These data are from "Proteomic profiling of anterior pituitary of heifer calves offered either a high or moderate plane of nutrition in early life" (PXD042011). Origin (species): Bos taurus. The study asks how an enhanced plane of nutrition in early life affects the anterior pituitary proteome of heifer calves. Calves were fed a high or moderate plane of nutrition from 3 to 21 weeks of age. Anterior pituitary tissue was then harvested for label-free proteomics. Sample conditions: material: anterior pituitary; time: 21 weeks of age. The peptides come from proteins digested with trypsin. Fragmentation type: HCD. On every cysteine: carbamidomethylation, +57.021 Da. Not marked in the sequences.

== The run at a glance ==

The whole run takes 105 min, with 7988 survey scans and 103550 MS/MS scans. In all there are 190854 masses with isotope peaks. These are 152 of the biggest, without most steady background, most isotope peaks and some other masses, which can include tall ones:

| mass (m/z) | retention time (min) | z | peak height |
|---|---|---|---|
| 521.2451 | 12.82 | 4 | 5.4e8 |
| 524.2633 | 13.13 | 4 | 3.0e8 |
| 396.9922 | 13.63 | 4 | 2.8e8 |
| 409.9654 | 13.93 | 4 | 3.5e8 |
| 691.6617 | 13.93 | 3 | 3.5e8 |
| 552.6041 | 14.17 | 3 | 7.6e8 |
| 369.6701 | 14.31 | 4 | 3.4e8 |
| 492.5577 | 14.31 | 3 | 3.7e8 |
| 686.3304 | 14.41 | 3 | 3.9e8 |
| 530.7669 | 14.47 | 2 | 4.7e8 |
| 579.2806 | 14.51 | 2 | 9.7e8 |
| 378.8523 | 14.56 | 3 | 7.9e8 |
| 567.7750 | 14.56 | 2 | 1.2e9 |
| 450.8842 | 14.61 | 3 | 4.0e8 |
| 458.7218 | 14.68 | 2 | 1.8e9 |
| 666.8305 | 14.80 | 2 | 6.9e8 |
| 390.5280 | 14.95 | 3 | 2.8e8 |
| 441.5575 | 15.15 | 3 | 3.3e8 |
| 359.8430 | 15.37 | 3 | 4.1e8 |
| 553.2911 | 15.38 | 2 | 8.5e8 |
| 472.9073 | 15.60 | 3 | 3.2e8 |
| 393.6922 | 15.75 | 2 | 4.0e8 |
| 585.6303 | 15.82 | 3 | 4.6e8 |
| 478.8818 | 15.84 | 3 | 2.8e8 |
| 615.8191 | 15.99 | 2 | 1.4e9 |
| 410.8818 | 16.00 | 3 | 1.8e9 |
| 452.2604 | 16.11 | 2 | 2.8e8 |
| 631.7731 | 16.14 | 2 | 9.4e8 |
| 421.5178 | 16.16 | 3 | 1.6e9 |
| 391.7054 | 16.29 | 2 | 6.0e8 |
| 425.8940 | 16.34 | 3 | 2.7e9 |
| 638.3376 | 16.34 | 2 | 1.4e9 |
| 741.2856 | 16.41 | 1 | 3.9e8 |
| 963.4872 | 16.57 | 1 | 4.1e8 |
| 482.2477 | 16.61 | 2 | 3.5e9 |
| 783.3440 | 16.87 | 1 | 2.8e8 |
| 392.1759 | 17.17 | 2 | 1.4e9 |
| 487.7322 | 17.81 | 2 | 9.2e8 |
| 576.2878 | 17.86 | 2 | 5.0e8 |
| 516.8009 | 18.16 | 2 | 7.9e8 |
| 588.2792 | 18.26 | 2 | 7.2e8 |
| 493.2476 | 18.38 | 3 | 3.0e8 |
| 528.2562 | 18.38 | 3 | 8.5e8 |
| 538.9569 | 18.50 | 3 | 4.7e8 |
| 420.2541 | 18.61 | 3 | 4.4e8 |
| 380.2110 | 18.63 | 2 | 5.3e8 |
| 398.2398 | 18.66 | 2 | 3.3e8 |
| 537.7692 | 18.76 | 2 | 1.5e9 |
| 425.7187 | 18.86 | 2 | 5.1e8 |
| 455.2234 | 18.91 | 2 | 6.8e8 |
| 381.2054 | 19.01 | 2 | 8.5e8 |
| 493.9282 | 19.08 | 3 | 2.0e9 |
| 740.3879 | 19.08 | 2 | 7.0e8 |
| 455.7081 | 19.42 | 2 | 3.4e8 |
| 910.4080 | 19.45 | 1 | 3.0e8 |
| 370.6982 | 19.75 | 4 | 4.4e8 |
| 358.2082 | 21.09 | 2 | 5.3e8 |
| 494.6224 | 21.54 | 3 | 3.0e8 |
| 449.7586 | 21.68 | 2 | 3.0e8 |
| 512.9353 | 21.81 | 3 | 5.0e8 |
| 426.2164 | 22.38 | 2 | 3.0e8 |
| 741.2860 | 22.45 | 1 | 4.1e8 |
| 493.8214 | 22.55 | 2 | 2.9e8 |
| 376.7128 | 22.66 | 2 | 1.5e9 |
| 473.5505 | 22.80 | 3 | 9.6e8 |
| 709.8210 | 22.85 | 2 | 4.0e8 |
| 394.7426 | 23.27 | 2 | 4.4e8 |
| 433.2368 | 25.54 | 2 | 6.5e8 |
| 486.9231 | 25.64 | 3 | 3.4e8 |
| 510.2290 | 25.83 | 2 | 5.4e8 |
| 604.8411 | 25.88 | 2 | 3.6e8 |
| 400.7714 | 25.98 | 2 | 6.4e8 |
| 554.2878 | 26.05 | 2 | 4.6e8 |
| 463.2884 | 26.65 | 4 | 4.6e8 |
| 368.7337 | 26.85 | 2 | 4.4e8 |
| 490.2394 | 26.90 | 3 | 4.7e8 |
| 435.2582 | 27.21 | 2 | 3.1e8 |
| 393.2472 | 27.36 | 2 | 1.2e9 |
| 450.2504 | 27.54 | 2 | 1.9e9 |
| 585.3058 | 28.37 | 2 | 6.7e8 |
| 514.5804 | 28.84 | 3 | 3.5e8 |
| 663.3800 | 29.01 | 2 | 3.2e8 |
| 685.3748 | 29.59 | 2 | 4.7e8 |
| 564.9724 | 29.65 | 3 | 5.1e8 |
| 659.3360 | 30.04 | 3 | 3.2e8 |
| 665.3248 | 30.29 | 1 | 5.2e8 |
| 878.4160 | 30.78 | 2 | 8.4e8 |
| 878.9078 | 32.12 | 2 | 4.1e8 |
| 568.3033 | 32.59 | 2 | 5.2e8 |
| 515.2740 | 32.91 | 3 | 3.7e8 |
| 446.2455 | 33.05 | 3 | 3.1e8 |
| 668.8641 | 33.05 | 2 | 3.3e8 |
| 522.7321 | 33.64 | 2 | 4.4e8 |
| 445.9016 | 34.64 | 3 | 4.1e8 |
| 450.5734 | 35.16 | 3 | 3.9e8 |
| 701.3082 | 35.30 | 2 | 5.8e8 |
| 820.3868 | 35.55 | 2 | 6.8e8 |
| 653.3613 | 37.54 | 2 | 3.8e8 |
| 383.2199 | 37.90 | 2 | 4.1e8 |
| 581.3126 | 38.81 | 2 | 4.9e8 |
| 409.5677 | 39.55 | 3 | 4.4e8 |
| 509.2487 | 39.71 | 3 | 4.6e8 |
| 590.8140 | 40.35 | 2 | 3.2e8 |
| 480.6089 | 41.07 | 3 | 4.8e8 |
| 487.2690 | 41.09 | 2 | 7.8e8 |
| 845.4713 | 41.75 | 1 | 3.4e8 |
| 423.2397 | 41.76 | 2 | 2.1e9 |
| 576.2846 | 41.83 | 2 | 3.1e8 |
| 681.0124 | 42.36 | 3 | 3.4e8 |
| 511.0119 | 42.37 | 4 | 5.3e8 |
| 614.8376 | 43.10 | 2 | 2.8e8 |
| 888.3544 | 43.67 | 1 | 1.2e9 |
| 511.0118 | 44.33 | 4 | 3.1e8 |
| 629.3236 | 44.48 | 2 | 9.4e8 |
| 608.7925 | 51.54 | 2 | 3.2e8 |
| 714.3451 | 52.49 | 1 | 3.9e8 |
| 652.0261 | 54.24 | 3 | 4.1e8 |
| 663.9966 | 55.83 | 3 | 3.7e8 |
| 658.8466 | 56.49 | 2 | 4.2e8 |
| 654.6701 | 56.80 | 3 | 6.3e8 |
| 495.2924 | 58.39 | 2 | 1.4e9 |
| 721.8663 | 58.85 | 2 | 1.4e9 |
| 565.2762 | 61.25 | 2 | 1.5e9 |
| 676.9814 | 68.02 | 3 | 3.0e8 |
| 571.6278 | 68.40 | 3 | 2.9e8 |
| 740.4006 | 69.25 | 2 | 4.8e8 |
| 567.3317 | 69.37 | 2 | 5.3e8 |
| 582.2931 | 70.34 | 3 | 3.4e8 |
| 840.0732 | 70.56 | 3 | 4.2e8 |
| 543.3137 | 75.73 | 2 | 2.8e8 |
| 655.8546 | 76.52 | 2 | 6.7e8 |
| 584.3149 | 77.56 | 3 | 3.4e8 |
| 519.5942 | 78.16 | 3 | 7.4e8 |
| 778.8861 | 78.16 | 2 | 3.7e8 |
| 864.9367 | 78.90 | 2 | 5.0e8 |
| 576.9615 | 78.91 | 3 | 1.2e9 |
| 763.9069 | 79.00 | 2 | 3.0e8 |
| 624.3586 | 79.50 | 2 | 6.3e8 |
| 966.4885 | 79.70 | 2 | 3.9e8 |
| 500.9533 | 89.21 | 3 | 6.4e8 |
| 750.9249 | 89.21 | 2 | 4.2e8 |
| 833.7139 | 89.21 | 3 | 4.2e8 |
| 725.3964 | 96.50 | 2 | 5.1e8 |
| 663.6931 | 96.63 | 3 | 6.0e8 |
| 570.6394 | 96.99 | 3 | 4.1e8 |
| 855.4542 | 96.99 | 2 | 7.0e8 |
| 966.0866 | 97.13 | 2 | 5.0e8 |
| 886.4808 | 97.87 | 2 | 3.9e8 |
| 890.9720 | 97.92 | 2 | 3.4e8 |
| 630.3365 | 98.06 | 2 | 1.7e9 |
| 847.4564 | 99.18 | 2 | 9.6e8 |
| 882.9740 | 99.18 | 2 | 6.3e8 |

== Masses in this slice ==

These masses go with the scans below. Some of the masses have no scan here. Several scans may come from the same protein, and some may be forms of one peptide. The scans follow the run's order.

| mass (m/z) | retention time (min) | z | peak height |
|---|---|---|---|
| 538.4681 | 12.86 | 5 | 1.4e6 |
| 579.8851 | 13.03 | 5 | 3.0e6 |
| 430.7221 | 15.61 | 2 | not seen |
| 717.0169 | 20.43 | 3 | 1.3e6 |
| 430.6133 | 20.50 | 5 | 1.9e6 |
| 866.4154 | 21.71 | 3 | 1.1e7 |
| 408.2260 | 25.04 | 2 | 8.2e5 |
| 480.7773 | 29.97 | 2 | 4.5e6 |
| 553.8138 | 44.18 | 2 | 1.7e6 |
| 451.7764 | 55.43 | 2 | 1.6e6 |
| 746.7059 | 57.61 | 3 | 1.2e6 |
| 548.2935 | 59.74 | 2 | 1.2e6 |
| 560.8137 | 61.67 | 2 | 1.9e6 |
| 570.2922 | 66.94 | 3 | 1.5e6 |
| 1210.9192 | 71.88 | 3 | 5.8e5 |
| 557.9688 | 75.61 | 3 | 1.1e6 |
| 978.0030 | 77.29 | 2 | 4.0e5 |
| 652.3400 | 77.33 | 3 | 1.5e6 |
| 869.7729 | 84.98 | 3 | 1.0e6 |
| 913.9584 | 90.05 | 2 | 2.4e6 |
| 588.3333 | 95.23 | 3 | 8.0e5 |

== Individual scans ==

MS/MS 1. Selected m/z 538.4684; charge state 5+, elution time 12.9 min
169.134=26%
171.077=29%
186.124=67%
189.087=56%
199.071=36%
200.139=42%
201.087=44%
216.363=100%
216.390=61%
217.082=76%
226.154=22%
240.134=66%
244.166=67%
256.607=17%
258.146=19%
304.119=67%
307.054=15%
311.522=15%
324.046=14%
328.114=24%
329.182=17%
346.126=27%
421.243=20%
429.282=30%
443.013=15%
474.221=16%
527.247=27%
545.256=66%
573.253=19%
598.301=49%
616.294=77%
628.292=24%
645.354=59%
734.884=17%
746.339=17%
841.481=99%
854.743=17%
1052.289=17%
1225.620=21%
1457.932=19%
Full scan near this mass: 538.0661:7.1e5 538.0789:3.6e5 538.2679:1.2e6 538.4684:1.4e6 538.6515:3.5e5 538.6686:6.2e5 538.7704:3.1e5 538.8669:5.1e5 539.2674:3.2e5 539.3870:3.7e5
Annotated peaks: 200.139 [b2]; 226.154 [y2-H2O]; 244.166 [y2]; 328.114 [internal-ESE-H2O]; 329.182 [b3]; 346.126 [internal-ESE]; 421.243 [y8^2]; 429.282 [y4]; 474.221 [internal-KESE]; 527.247 [b5-H2O]; 545.256 [b5]; 573.253 [b16^3]; 616.294 [b6]; 628.292 [internal-PESEGK]; 645.354 [y6]; 734.884 [y14^2]; 841.481 [y8]
Putative peptide: AKESEAESEEKPESEGKPVSEGKPK isolated at M+2 (confidence 90%)

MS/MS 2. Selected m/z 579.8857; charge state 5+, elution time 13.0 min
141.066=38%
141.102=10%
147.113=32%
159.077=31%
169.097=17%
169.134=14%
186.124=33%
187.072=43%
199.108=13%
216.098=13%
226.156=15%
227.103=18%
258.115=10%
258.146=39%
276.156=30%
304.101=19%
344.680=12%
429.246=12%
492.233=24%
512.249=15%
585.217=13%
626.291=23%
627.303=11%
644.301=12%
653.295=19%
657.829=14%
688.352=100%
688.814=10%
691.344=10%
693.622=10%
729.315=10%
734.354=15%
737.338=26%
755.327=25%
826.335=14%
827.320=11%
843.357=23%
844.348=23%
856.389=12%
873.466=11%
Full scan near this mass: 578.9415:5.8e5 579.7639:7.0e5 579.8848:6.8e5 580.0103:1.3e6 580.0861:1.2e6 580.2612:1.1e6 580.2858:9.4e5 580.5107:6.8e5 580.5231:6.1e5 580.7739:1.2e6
Annotated peaks: 147.113 [y1]; 186.124 [internal-GK]; 199.108 [internal-PE-CO]; 216.098 [internal-SQ]; 226.156 [internal-KP]; 227.103 [internal-PE]; 258.146 [y2-H2O]; 276.156 [y2]; 344.680 [y6^2]; 492.233 [y4]; 512.249 [b4]; 626.291 [b5]; 657.829 [y12^2]; 688.352 [y6]; 734.354 [b12^2]; 755.327 [b6]; 856.389 [b7]; 873.466 [y8]
Putative peptide: ERPENETKPKEENPESQGKPVSEEK (confidence 90%)

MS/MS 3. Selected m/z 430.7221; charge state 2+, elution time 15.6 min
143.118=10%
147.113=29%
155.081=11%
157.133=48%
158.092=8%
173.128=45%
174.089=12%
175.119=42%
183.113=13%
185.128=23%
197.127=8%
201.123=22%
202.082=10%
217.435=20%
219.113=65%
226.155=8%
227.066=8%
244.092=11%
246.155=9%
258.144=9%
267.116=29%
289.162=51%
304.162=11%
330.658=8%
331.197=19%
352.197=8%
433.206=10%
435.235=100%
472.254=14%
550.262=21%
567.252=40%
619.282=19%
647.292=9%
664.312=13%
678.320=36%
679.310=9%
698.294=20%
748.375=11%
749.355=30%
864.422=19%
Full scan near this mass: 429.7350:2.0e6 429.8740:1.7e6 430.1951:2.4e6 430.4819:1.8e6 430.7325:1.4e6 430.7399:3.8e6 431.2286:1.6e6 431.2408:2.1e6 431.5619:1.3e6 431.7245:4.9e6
Annotated peaks: 158.092 [y1-NH3]; 173.128 [a2]; 175.119 [y1]; 183.113 [b2-H2O]; 201.123 [b2]; 330.658 [y5^2]
Putative peptide: LSHNAYR (confidence 75%)

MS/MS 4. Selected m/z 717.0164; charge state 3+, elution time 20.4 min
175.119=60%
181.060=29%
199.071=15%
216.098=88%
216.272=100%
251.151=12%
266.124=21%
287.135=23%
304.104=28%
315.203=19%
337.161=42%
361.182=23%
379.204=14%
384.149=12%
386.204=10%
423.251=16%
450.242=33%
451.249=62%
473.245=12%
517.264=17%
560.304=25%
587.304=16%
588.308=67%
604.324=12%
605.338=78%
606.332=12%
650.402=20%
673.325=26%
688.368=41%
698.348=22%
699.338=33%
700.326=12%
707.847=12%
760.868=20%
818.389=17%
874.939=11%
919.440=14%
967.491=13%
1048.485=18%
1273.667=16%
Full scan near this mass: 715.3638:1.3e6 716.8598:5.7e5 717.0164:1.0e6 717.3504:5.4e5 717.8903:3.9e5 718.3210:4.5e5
Annotated peaks: 175.119 [y1]; 199.071 [b2-NH3]; 216.098 [b2]; 287.135 [b3]; 384.149 [b4-NH3]; 650.402 [y5]; 760.868 [y12^2]; 818.389 [y13^2]; 874.939 [y14^2]; 967.491 [y16^2]; 1273.667 [y10]
Putative peptide: SQANLDSCPFHNQPHLKR (confidence 90%)

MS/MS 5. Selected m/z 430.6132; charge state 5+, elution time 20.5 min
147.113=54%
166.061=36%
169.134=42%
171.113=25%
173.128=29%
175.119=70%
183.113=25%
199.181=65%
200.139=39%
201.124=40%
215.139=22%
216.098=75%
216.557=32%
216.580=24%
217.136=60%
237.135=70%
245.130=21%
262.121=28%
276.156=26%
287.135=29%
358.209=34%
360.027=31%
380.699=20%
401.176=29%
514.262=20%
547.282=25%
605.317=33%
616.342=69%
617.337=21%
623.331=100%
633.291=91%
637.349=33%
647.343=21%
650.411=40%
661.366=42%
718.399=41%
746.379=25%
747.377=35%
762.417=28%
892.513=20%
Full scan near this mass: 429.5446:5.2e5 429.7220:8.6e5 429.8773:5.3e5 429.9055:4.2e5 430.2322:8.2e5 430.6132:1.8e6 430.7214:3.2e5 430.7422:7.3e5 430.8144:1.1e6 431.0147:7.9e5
The same neutral mass as scan 4, in a different charge state and at about the same time. Shared peaks include that scan's b2, b3, y1 and y5.
Annotated peaks: 175.119 [y1]; 200.139 [y3-NH3^2]; 216.098 [b2]; 287.135 [b3]; 401.176 [b4]; 514.262 [b5]; 637.349 [y10^2]; 650.411 [y5]; 892.513 [y7]
Putative peptide: SQANLDSCPFHNQPHLKR (confidence 90%)

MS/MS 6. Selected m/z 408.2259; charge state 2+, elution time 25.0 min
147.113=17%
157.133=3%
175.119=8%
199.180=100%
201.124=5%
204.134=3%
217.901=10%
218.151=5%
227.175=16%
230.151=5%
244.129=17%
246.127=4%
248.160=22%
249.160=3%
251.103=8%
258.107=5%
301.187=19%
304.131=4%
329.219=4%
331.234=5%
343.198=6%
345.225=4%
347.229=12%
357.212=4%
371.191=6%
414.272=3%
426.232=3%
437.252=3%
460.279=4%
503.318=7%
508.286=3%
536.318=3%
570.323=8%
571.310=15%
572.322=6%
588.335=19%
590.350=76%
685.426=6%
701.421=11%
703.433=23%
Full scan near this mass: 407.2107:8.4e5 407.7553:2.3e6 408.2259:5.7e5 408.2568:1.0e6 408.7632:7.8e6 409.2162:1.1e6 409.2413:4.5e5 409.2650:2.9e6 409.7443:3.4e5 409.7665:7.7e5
Annotated peaks: 147.113 [y1]; 204.134 [y2]; 301.187 [y3]; 414.272 [y4]
Putative peptide: IQCLPGK (confidence 90%)

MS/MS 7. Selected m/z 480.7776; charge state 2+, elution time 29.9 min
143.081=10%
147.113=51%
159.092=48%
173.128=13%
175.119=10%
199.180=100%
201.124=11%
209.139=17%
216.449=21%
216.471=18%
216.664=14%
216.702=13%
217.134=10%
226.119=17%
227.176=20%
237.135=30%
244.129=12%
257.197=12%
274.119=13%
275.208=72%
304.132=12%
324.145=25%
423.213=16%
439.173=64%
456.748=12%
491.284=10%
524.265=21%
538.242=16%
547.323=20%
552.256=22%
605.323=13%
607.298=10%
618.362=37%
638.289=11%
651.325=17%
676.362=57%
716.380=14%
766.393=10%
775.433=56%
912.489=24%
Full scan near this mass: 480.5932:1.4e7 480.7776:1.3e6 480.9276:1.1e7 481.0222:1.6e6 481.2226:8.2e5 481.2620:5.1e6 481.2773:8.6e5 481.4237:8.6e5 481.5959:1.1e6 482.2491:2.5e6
Annotated peaks: 143.081 [b2]; 175.119 [y1]; 547.323 [y5]; 618.362 [y6]
Putative peptide: AASIAASLTR (confidence 90%)

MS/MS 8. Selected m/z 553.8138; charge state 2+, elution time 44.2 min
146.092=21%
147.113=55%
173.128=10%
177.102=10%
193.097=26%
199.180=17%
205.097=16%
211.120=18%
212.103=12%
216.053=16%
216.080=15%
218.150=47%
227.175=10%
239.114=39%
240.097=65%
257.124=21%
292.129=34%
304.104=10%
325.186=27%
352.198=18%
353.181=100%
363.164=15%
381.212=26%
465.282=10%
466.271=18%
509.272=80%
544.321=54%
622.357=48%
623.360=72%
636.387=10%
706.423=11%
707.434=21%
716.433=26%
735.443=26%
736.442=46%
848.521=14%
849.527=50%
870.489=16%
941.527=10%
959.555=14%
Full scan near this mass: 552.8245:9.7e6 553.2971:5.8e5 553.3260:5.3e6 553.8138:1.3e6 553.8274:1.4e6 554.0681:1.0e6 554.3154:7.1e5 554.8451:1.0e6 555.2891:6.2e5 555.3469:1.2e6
Annotated peaks: 147.113 [y1]; 177.102 [a2]; 205.097 [b2]; 292.129 [b3]; 716.433 [y6]; 959.555 [y9]
Putative peptide: FGSVTNQLLK (confidence 90%)

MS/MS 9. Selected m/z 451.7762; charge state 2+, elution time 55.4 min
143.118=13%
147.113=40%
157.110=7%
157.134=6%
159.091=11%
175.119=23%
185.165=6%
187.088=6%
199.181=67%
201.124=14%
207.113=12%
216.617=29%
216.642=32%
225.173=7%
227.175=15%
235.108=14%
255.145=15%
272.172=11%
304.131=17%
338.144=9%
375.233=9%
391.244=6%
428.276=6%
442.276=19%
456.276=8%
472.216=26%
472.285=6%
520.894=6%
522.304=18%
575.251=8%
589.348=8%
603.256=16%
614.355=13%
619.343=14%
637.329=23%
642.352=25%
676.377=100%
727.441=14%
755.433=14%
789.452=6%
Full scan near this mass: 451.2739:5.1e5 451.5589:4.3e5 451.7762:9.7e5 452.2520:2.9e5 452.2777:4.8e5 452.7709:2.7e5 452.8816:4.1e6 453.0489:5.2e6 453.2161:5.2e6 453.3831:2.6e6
Annotated peaks: 157.110 [y1-H2O]; 175.119 [y1]; 199.181 [a2]; 227.175 [b2]; 255.145 [y2-NH3]; 272.172 [y2]; 442.276 [y4]; 589.348 [y5]; 676.377 [y6]
Putative peptide: IISFAVPR (confidence 99%)

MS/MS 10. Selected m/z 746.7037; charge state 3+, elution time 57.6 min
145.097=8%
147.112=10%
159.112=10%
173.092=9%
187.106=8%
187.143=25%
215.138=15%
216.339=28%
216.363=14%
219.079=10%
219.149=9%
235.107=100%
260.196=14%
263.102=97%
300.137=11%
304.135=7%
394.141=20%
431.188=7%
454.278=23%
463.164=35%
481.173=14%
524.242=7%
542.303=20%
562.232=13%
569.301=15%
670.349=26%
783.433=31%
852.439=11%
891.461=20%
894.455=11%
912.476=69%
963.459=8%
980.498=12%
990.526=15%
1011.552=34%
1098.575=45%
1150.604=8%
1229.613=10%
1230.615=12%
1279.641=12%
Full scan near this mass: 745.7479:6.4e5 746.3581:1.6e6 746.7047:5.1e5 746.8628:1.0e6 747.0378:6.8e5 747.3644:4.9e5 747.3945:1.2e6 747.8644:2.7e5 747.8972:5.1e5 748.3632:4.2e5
Annotated peaks: 145.097 [a2]; 173.092 [b2]; 542.303 [y5]; 569.301 [y10^2]; 891.461 [y8]; 963.459 [b9]; 990.526 [y9]
Putative peptide: TAAKEEDAFHFVSYVPVNGR isolated at M+1 (confidence 80%)

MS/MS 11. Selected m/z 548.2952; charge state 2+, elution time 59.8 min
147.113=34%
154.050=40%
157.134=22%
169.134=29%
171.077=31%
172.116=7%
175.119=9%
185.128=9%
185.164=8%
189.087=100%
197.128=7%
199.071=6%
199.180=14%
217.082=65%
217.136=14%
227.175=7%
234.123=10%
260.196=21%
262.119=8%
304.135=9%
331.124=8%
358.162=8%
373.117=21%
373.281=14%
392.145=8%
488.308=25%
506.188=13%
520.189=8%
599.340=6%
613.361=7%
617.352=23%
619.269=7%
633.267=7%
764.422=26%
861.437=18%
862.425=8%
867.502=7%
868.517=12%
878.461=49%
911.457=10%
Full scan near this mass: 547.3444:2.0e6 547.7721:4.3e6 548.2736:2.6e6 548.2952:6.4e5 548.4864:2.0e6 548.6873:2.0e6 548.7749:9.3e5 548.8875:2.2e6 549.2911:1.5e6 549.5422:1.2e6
Annotated peaks: 147.113 [y1]; 157.134 [a2]; 185.128 [b2]; 911.457 [y7]
Putative peptide: ALFDQVQFK (confidence 90%)
Likely co-fragmented peptide: SENFEDLLK [z=2] - 217.082 [b2]; 260.196 [y2]; 331.124 [b3]; 373.281 [y3]; 488.308 [y4]; 617.352 [y5]; 764.422 [y6]; 878.461 [y7]

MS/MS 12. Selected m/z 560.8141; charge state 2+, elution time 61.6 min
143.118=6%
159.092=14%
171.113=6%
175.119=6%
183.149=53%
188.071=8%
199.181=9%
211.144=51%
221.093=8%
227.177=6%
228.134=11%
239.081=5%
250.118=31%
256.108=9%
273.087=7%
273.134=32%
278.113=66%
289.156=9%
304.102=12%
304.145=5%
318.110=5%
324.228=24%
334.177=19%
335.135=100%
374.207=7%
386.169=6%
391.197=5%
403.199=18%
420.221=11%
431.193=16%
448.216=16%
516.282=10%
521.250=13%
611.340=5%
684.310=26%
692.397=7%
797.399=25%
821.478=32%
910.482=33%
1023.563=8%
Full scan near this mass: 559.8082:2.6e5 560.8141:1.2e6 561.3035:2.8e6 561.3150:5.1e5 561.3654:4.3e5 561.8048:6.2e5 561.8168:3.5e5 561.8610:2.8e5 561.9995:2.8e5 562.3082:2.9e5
Annotated peaks: 175.119 [y1]; 183.149 [a2]; 211.144 [b2]; 324.228 [b3]; 521.250 [y5]; 684.310 [y6]; 797.399 [y7]; 910.482 [y8]; 1023.563 [y9]
Putative peptide: PLLLYTGMGR (confidence 99%)

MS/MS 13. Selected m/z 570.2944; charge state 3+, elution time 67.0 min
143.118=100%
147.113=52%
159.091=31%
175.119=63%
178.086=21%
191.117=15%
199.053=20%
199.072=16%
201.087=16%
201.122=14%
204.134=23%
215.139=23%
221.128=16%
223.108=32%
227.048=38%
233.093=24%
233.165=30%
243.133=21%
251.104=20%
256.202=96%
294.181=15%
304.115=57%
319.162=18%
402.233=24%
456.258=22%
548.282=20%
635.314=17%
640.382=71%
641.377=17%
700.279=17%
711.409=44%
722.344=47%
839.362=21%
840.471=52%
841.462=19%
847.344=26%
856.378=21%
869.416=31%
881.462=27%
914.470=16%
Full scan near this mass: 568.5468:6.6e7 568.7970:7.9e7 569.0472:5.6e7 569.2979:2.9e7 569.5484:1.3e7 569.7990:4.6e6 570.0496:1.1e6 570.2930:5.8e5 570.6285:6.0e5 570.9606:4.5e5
Annotated peaks: 147.113 [y1]; 159.091 [immonium W]; 456.258 [b4]; 548.282 [y4]; 635.314 [y5]; 640.382 [b6]; 711.409 [b7]; 722.344 [y6]; 840.471 [b8]; 869.416 [y7]
Putative peptide: RLDALAAEFSSSWQK (confidence 99%)

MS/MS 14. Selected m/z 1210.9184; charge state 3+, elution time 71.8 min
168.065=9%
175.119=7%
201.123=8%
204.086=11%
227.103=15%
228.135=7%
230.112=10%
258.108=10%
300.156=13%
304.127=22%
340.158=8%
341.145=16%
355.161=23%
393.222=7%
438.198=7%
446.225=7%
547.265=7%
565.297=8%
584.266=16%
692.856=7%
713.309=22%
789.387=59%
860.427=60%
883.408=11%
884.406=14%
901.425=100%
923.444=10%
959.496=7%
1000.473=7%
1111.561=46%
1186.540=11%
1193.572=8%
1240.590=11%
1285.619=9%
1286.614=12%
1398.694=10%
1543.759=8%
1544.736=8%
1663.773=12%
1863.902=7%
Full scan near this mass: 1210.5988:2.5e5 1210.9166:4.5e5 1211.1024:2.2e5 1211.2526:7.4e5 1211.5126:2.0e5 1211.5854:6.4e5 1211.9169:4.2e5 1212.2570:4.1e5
Annotated peaks: 230.112 [internal-ASA]; 300.156 [y3-H2O]; 355.161 [internal-PEQ]; 446.225 [y4]; 547.265 [y5]; 565.297 [internal-PLPEQ]; 584.266 [internal-PEQTQ]; 713.309 [internal-PEQTQE]; 883.408 [y8-H2O]; 884.406 [y8-NH3]; 901.425 [y8]; 1000.473 [b11]; 1111.561 [y10]; 1186.540 [b13]; 1240.590 [y11]; 1285.619 [b14]; 1286.614 [b14 iso1]; 1398.694 [b15]; 1543.759 [y14]
Putative peptide: VGGNKPAGGDFGEVLNSTASASATTTEPLPEQTQEGL (confidence 90%)

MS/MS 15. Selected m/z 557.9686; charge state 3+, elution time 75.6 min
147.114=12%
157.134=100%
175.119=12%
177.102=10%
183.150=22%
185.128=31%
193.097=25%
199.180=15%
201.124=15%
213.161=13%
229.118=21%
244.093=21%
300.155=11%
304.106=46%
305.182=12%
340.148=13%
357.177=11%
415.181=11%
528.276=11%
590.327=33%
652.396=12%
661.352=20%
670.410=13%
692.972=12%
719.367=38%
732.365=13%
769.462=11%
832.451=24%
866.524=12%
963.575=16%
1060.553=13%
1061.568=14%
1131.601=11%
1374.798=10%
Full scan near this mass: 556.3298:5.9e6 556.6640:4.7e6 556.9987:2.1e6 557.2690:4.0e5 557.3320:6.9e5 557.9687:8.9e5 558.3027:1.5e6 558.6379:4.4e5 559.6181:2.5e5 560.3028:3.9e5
Annotated peaks: 147.114 [y1]; 157.134 [a2]; 185.128 [b2]; 300.155 [internal-DLA]; 357.177 [internal-LQD]; 415.181 [internal-DLAD]; 590.327 [y5]; 719.367 [y6]; 832.451 [y7]; 1060.553 [y9]; 1131.601 [y10]
Putative peptide: ALQDLADLLETGREK (confidence 99%)

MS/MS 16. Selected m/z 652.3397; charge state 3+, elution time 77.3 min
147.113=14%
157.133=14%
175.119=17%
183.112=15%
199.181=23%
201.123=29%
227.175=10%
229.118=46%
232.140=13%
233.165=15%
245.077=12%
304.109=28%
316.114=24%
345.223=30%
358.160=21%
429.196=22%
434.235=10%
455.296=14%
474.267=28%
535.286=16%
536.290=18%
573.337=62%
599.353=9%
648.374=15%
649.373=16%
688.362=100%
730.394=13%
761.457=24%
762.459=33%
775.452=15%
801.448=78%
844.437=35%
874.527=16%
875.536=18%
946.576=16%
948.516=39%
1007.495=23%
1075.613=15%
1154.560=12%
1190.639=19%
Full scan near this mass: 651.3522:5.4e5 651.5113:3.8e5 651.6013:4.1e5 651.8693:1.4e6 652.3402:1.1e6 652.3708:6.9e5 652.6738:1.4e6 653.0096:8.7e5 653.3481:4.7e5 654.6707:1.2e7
Annotated peaks: 175.119 [y1]; 232.140 [y2]; 345.223 [y3]; 455.296 [b4]; 474.267 [y4]; 573.337 [y5]; 599.353 [b6]; 688.362 [y6]; 730.394 [b7]; 801.448 [y7]; 844.437 [b8]; 948.516 [y8]; 1007.495 [b9]; 1154.560 [b10]
Putative peptide: KQVVSGMNYFLDVELGR (confidence 99%)
Likely co-fragmented peptide: IDEAILITWTK [z=2] - 147.113 [y1]; 229.118 [b2]; 358.160 [b3]; 429.196 [b4]; 535.286 [y4]; 648.374 [y5]; 761.457 [y6]

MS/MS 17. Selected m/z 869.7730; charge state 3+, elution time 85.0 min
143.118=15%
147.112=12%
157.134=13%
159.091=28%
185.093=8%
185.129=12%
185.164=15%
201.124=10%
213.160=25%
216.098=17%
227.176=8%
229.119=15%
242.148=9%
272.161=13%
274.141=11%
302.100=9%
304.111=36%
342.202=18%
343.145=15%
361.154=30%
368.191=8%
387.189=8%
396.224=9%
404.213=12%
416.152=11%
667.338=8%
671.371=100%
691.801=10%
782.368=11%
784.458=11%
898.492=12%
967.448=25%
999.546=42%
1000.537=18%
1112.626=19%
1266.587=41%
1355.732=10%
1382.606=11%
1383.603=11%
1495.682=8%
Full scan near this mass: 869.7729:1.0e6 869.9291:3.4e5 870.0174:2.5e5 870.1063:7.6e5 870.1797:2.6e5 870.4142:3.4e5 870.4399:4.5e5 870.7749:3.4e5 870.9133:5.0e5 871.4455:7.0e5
Annotated peaks: 147.112 [y1]; 159.091 [immonium W]; 201.124 [internal-LS]; 216.098 [internal-TN]; 227.176 [internal-LL]; 229.119 [internal-ID]; 342.202 [internal-DLL]; 387.189 [y3-NH3]; 396.224 [internal-NIPA]; 404.213 [y3]; 416.152 [internal-WND]; 667.338 [b6]; 671.371 [y6]; 691.801 [b12^2]; 782.368 [b7]; 784.458 [y7]; 898.492 [y8]; 967.448 [b9]; 999.546 [y9]; 1112.626 [y10]; 1382.606 [b12]; 1383.603 [b12 iso1]; 1495.682 [b13]
Putative peptide: SELSHIDGQWNDLLTNIPAVQEK (confidence 99%)

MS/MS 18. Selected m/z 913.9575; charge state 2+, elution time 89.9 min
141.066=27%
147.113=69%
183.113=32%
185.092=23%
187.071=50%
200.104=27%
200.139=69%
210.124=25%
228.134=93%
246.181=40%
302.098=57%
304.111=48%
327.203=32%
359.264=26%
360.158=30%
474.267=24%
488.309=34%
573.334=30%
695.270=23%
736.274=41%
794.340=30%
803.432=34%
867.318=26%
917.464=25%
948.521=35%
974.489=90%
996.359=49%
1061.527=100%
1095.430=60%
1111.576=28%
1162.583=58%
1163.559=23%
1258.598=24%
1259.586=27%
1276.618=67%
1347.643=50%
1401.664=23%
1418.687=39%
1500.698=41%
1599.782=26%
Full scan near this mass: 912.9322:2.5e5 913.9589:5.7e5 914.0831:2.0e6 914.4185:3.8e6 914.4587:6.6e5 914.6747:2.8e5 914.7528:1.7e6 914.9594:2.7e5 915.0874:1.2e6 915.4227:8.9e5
Relative to scan 16, the neutral mass is about 128.10 Da lighter. Shared peaks include that scan's y4, y5 and y8. Shifted by that mass: that scan's b4 to 327.203 (b3 here).
Annotated peaks: 200.139 [a2]; 210.124 [b2-H2O]; 228.134 [b2]; 327.203 [b3]; 474.267 [y4]; 573.334 [y5]; 948.521 [y8]; 1111.576 [y9]; 1599.782 [y14]
Putative peptide: QVVSGMNYFLDVELGR (confidence 90%)

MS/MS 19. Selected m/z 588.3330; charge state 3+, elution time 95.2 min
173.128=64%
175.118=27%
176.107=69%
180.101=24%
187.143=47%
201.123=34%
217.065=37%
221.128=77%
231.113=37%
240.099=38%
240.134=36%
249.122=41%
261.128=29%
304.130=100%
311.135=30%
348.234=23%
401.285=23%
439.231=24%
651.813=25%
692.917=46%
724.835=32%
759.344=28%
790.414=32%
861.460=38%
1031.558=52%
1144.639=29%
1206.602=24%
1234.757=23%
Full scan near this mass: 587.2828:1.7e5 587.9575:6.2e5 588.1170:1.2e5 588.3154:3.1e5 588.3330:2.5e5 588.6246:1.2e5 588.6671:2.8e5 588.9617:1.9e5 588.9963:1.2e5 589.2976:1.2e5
Annotated peaks: 175.118 [y1]; 221.128 [a2]; 231.113 [b2-H2O]; 249.122 [b2]; 439.231 [y3]; 790.414 [y6]; 861.460 [y7]; 1031.558 [y9]; 1144.639 [y10]
Putative peptide: FTLGTVLGLATLHTYR (confidence 90%)

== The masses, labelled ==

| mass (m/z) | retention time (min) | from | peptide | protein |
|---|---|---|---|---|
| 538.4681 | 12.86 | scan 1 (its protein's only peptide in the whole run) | AKESEAESEEKPESEGKPVSEGKPK isolated at M+2 | TCEAL4 (rests on one peptide) |
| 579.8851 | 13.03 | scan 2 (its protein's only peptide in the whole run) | ERPENETKPKEENPESQGKPVSEEK | TCEAL4 (rests on one peptide) |
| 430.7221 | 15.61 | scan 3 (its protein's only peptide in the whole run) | LSHNAYR (uncertain) | Uncharacterized protein (A0AAA9TQA0), if the peptide is right (rests on one peptide) |
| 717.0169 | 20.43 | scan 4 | SQANLDSCPFHNQPHLKR | CST3 |
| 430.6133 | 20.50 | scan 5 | SQANLDSCPFHNQPHLKR | CST3 |
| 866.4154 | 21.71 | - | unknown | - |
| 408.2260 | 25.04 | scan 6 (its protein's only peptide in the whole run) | IQCLPGK | CCDC24 (rests on one peptide) |
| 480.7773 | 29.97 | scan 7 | AASIAASLTR | SUN2 |
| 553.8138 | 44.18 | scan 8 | FGSVTNQLLK | SYNE1 |
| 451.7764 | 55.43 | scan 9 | IISFAVPR | SYNE1 |
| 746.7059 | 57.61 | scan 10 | TAAKEEDAFHFVSYVPVNGR isolated at M+1 (uncertain) | UCHL5, if the peptide is right |
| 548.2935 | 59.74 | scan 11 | ALFDQVQFK | SYNE1 |
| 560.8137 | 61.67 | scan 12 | PLLLYTGMGR | NIF3L1 |
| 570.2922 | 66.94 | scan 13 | RLDALAAEFSSSWQK | SUN2 |
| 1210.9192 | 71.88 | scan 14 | VGGNKPAGGDFGEVLNSTASASATTTEPLPEQTQEGL | TPD52 |
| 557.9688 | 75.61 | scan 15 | ALQDLADLLETGREK | SYNE1 |
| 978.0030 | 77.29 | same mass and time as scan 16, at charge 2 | KQVVSGMNYFLDVELGR | CST3 |
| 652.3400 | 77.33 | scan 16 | KQVVSGMNYFLDVELGR | CST3 |
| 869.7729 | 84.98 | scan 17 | SELSHIDGQWNDLLTNIPAVQEK | SYNE1 |
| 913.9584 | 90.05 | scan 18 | QVVSGMNYFLDVELGR | CST3 |
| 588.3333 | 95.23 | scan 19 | FTLGTVLGLATLHTYR | SPHK2 |

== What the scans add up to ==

- Scans 1 and 2: 2 peptides of Transcription elongation factor A protein-like 4 (TCEAL4, A0AAA9TRF8). These scans cover residues 160-209 of its 325 residues.
- Scans 4, 5, 16 and 18: 3 peptides of Cystatin-C (CST3, P01035). These scans cover residues 83-99 and 105-122 of its 148 residues.
- Scans 7 and 13: 2 peptides of Sad1 and UNC84 domain containing 2 (SUN2, F6PTU3). These scans cover residues 184-193 and 393-407 of its 825 residues.
- Scans 8, 9, 11, 15 and 17: 5 peptides of Spectrin repeat containing nuclear envelope protein 1 (SYNE1, F1MXF3). These scans cover residues 816-830, 873-880, 1101-1123, 1412-1421 and 1824-1832 of its 2931 residues.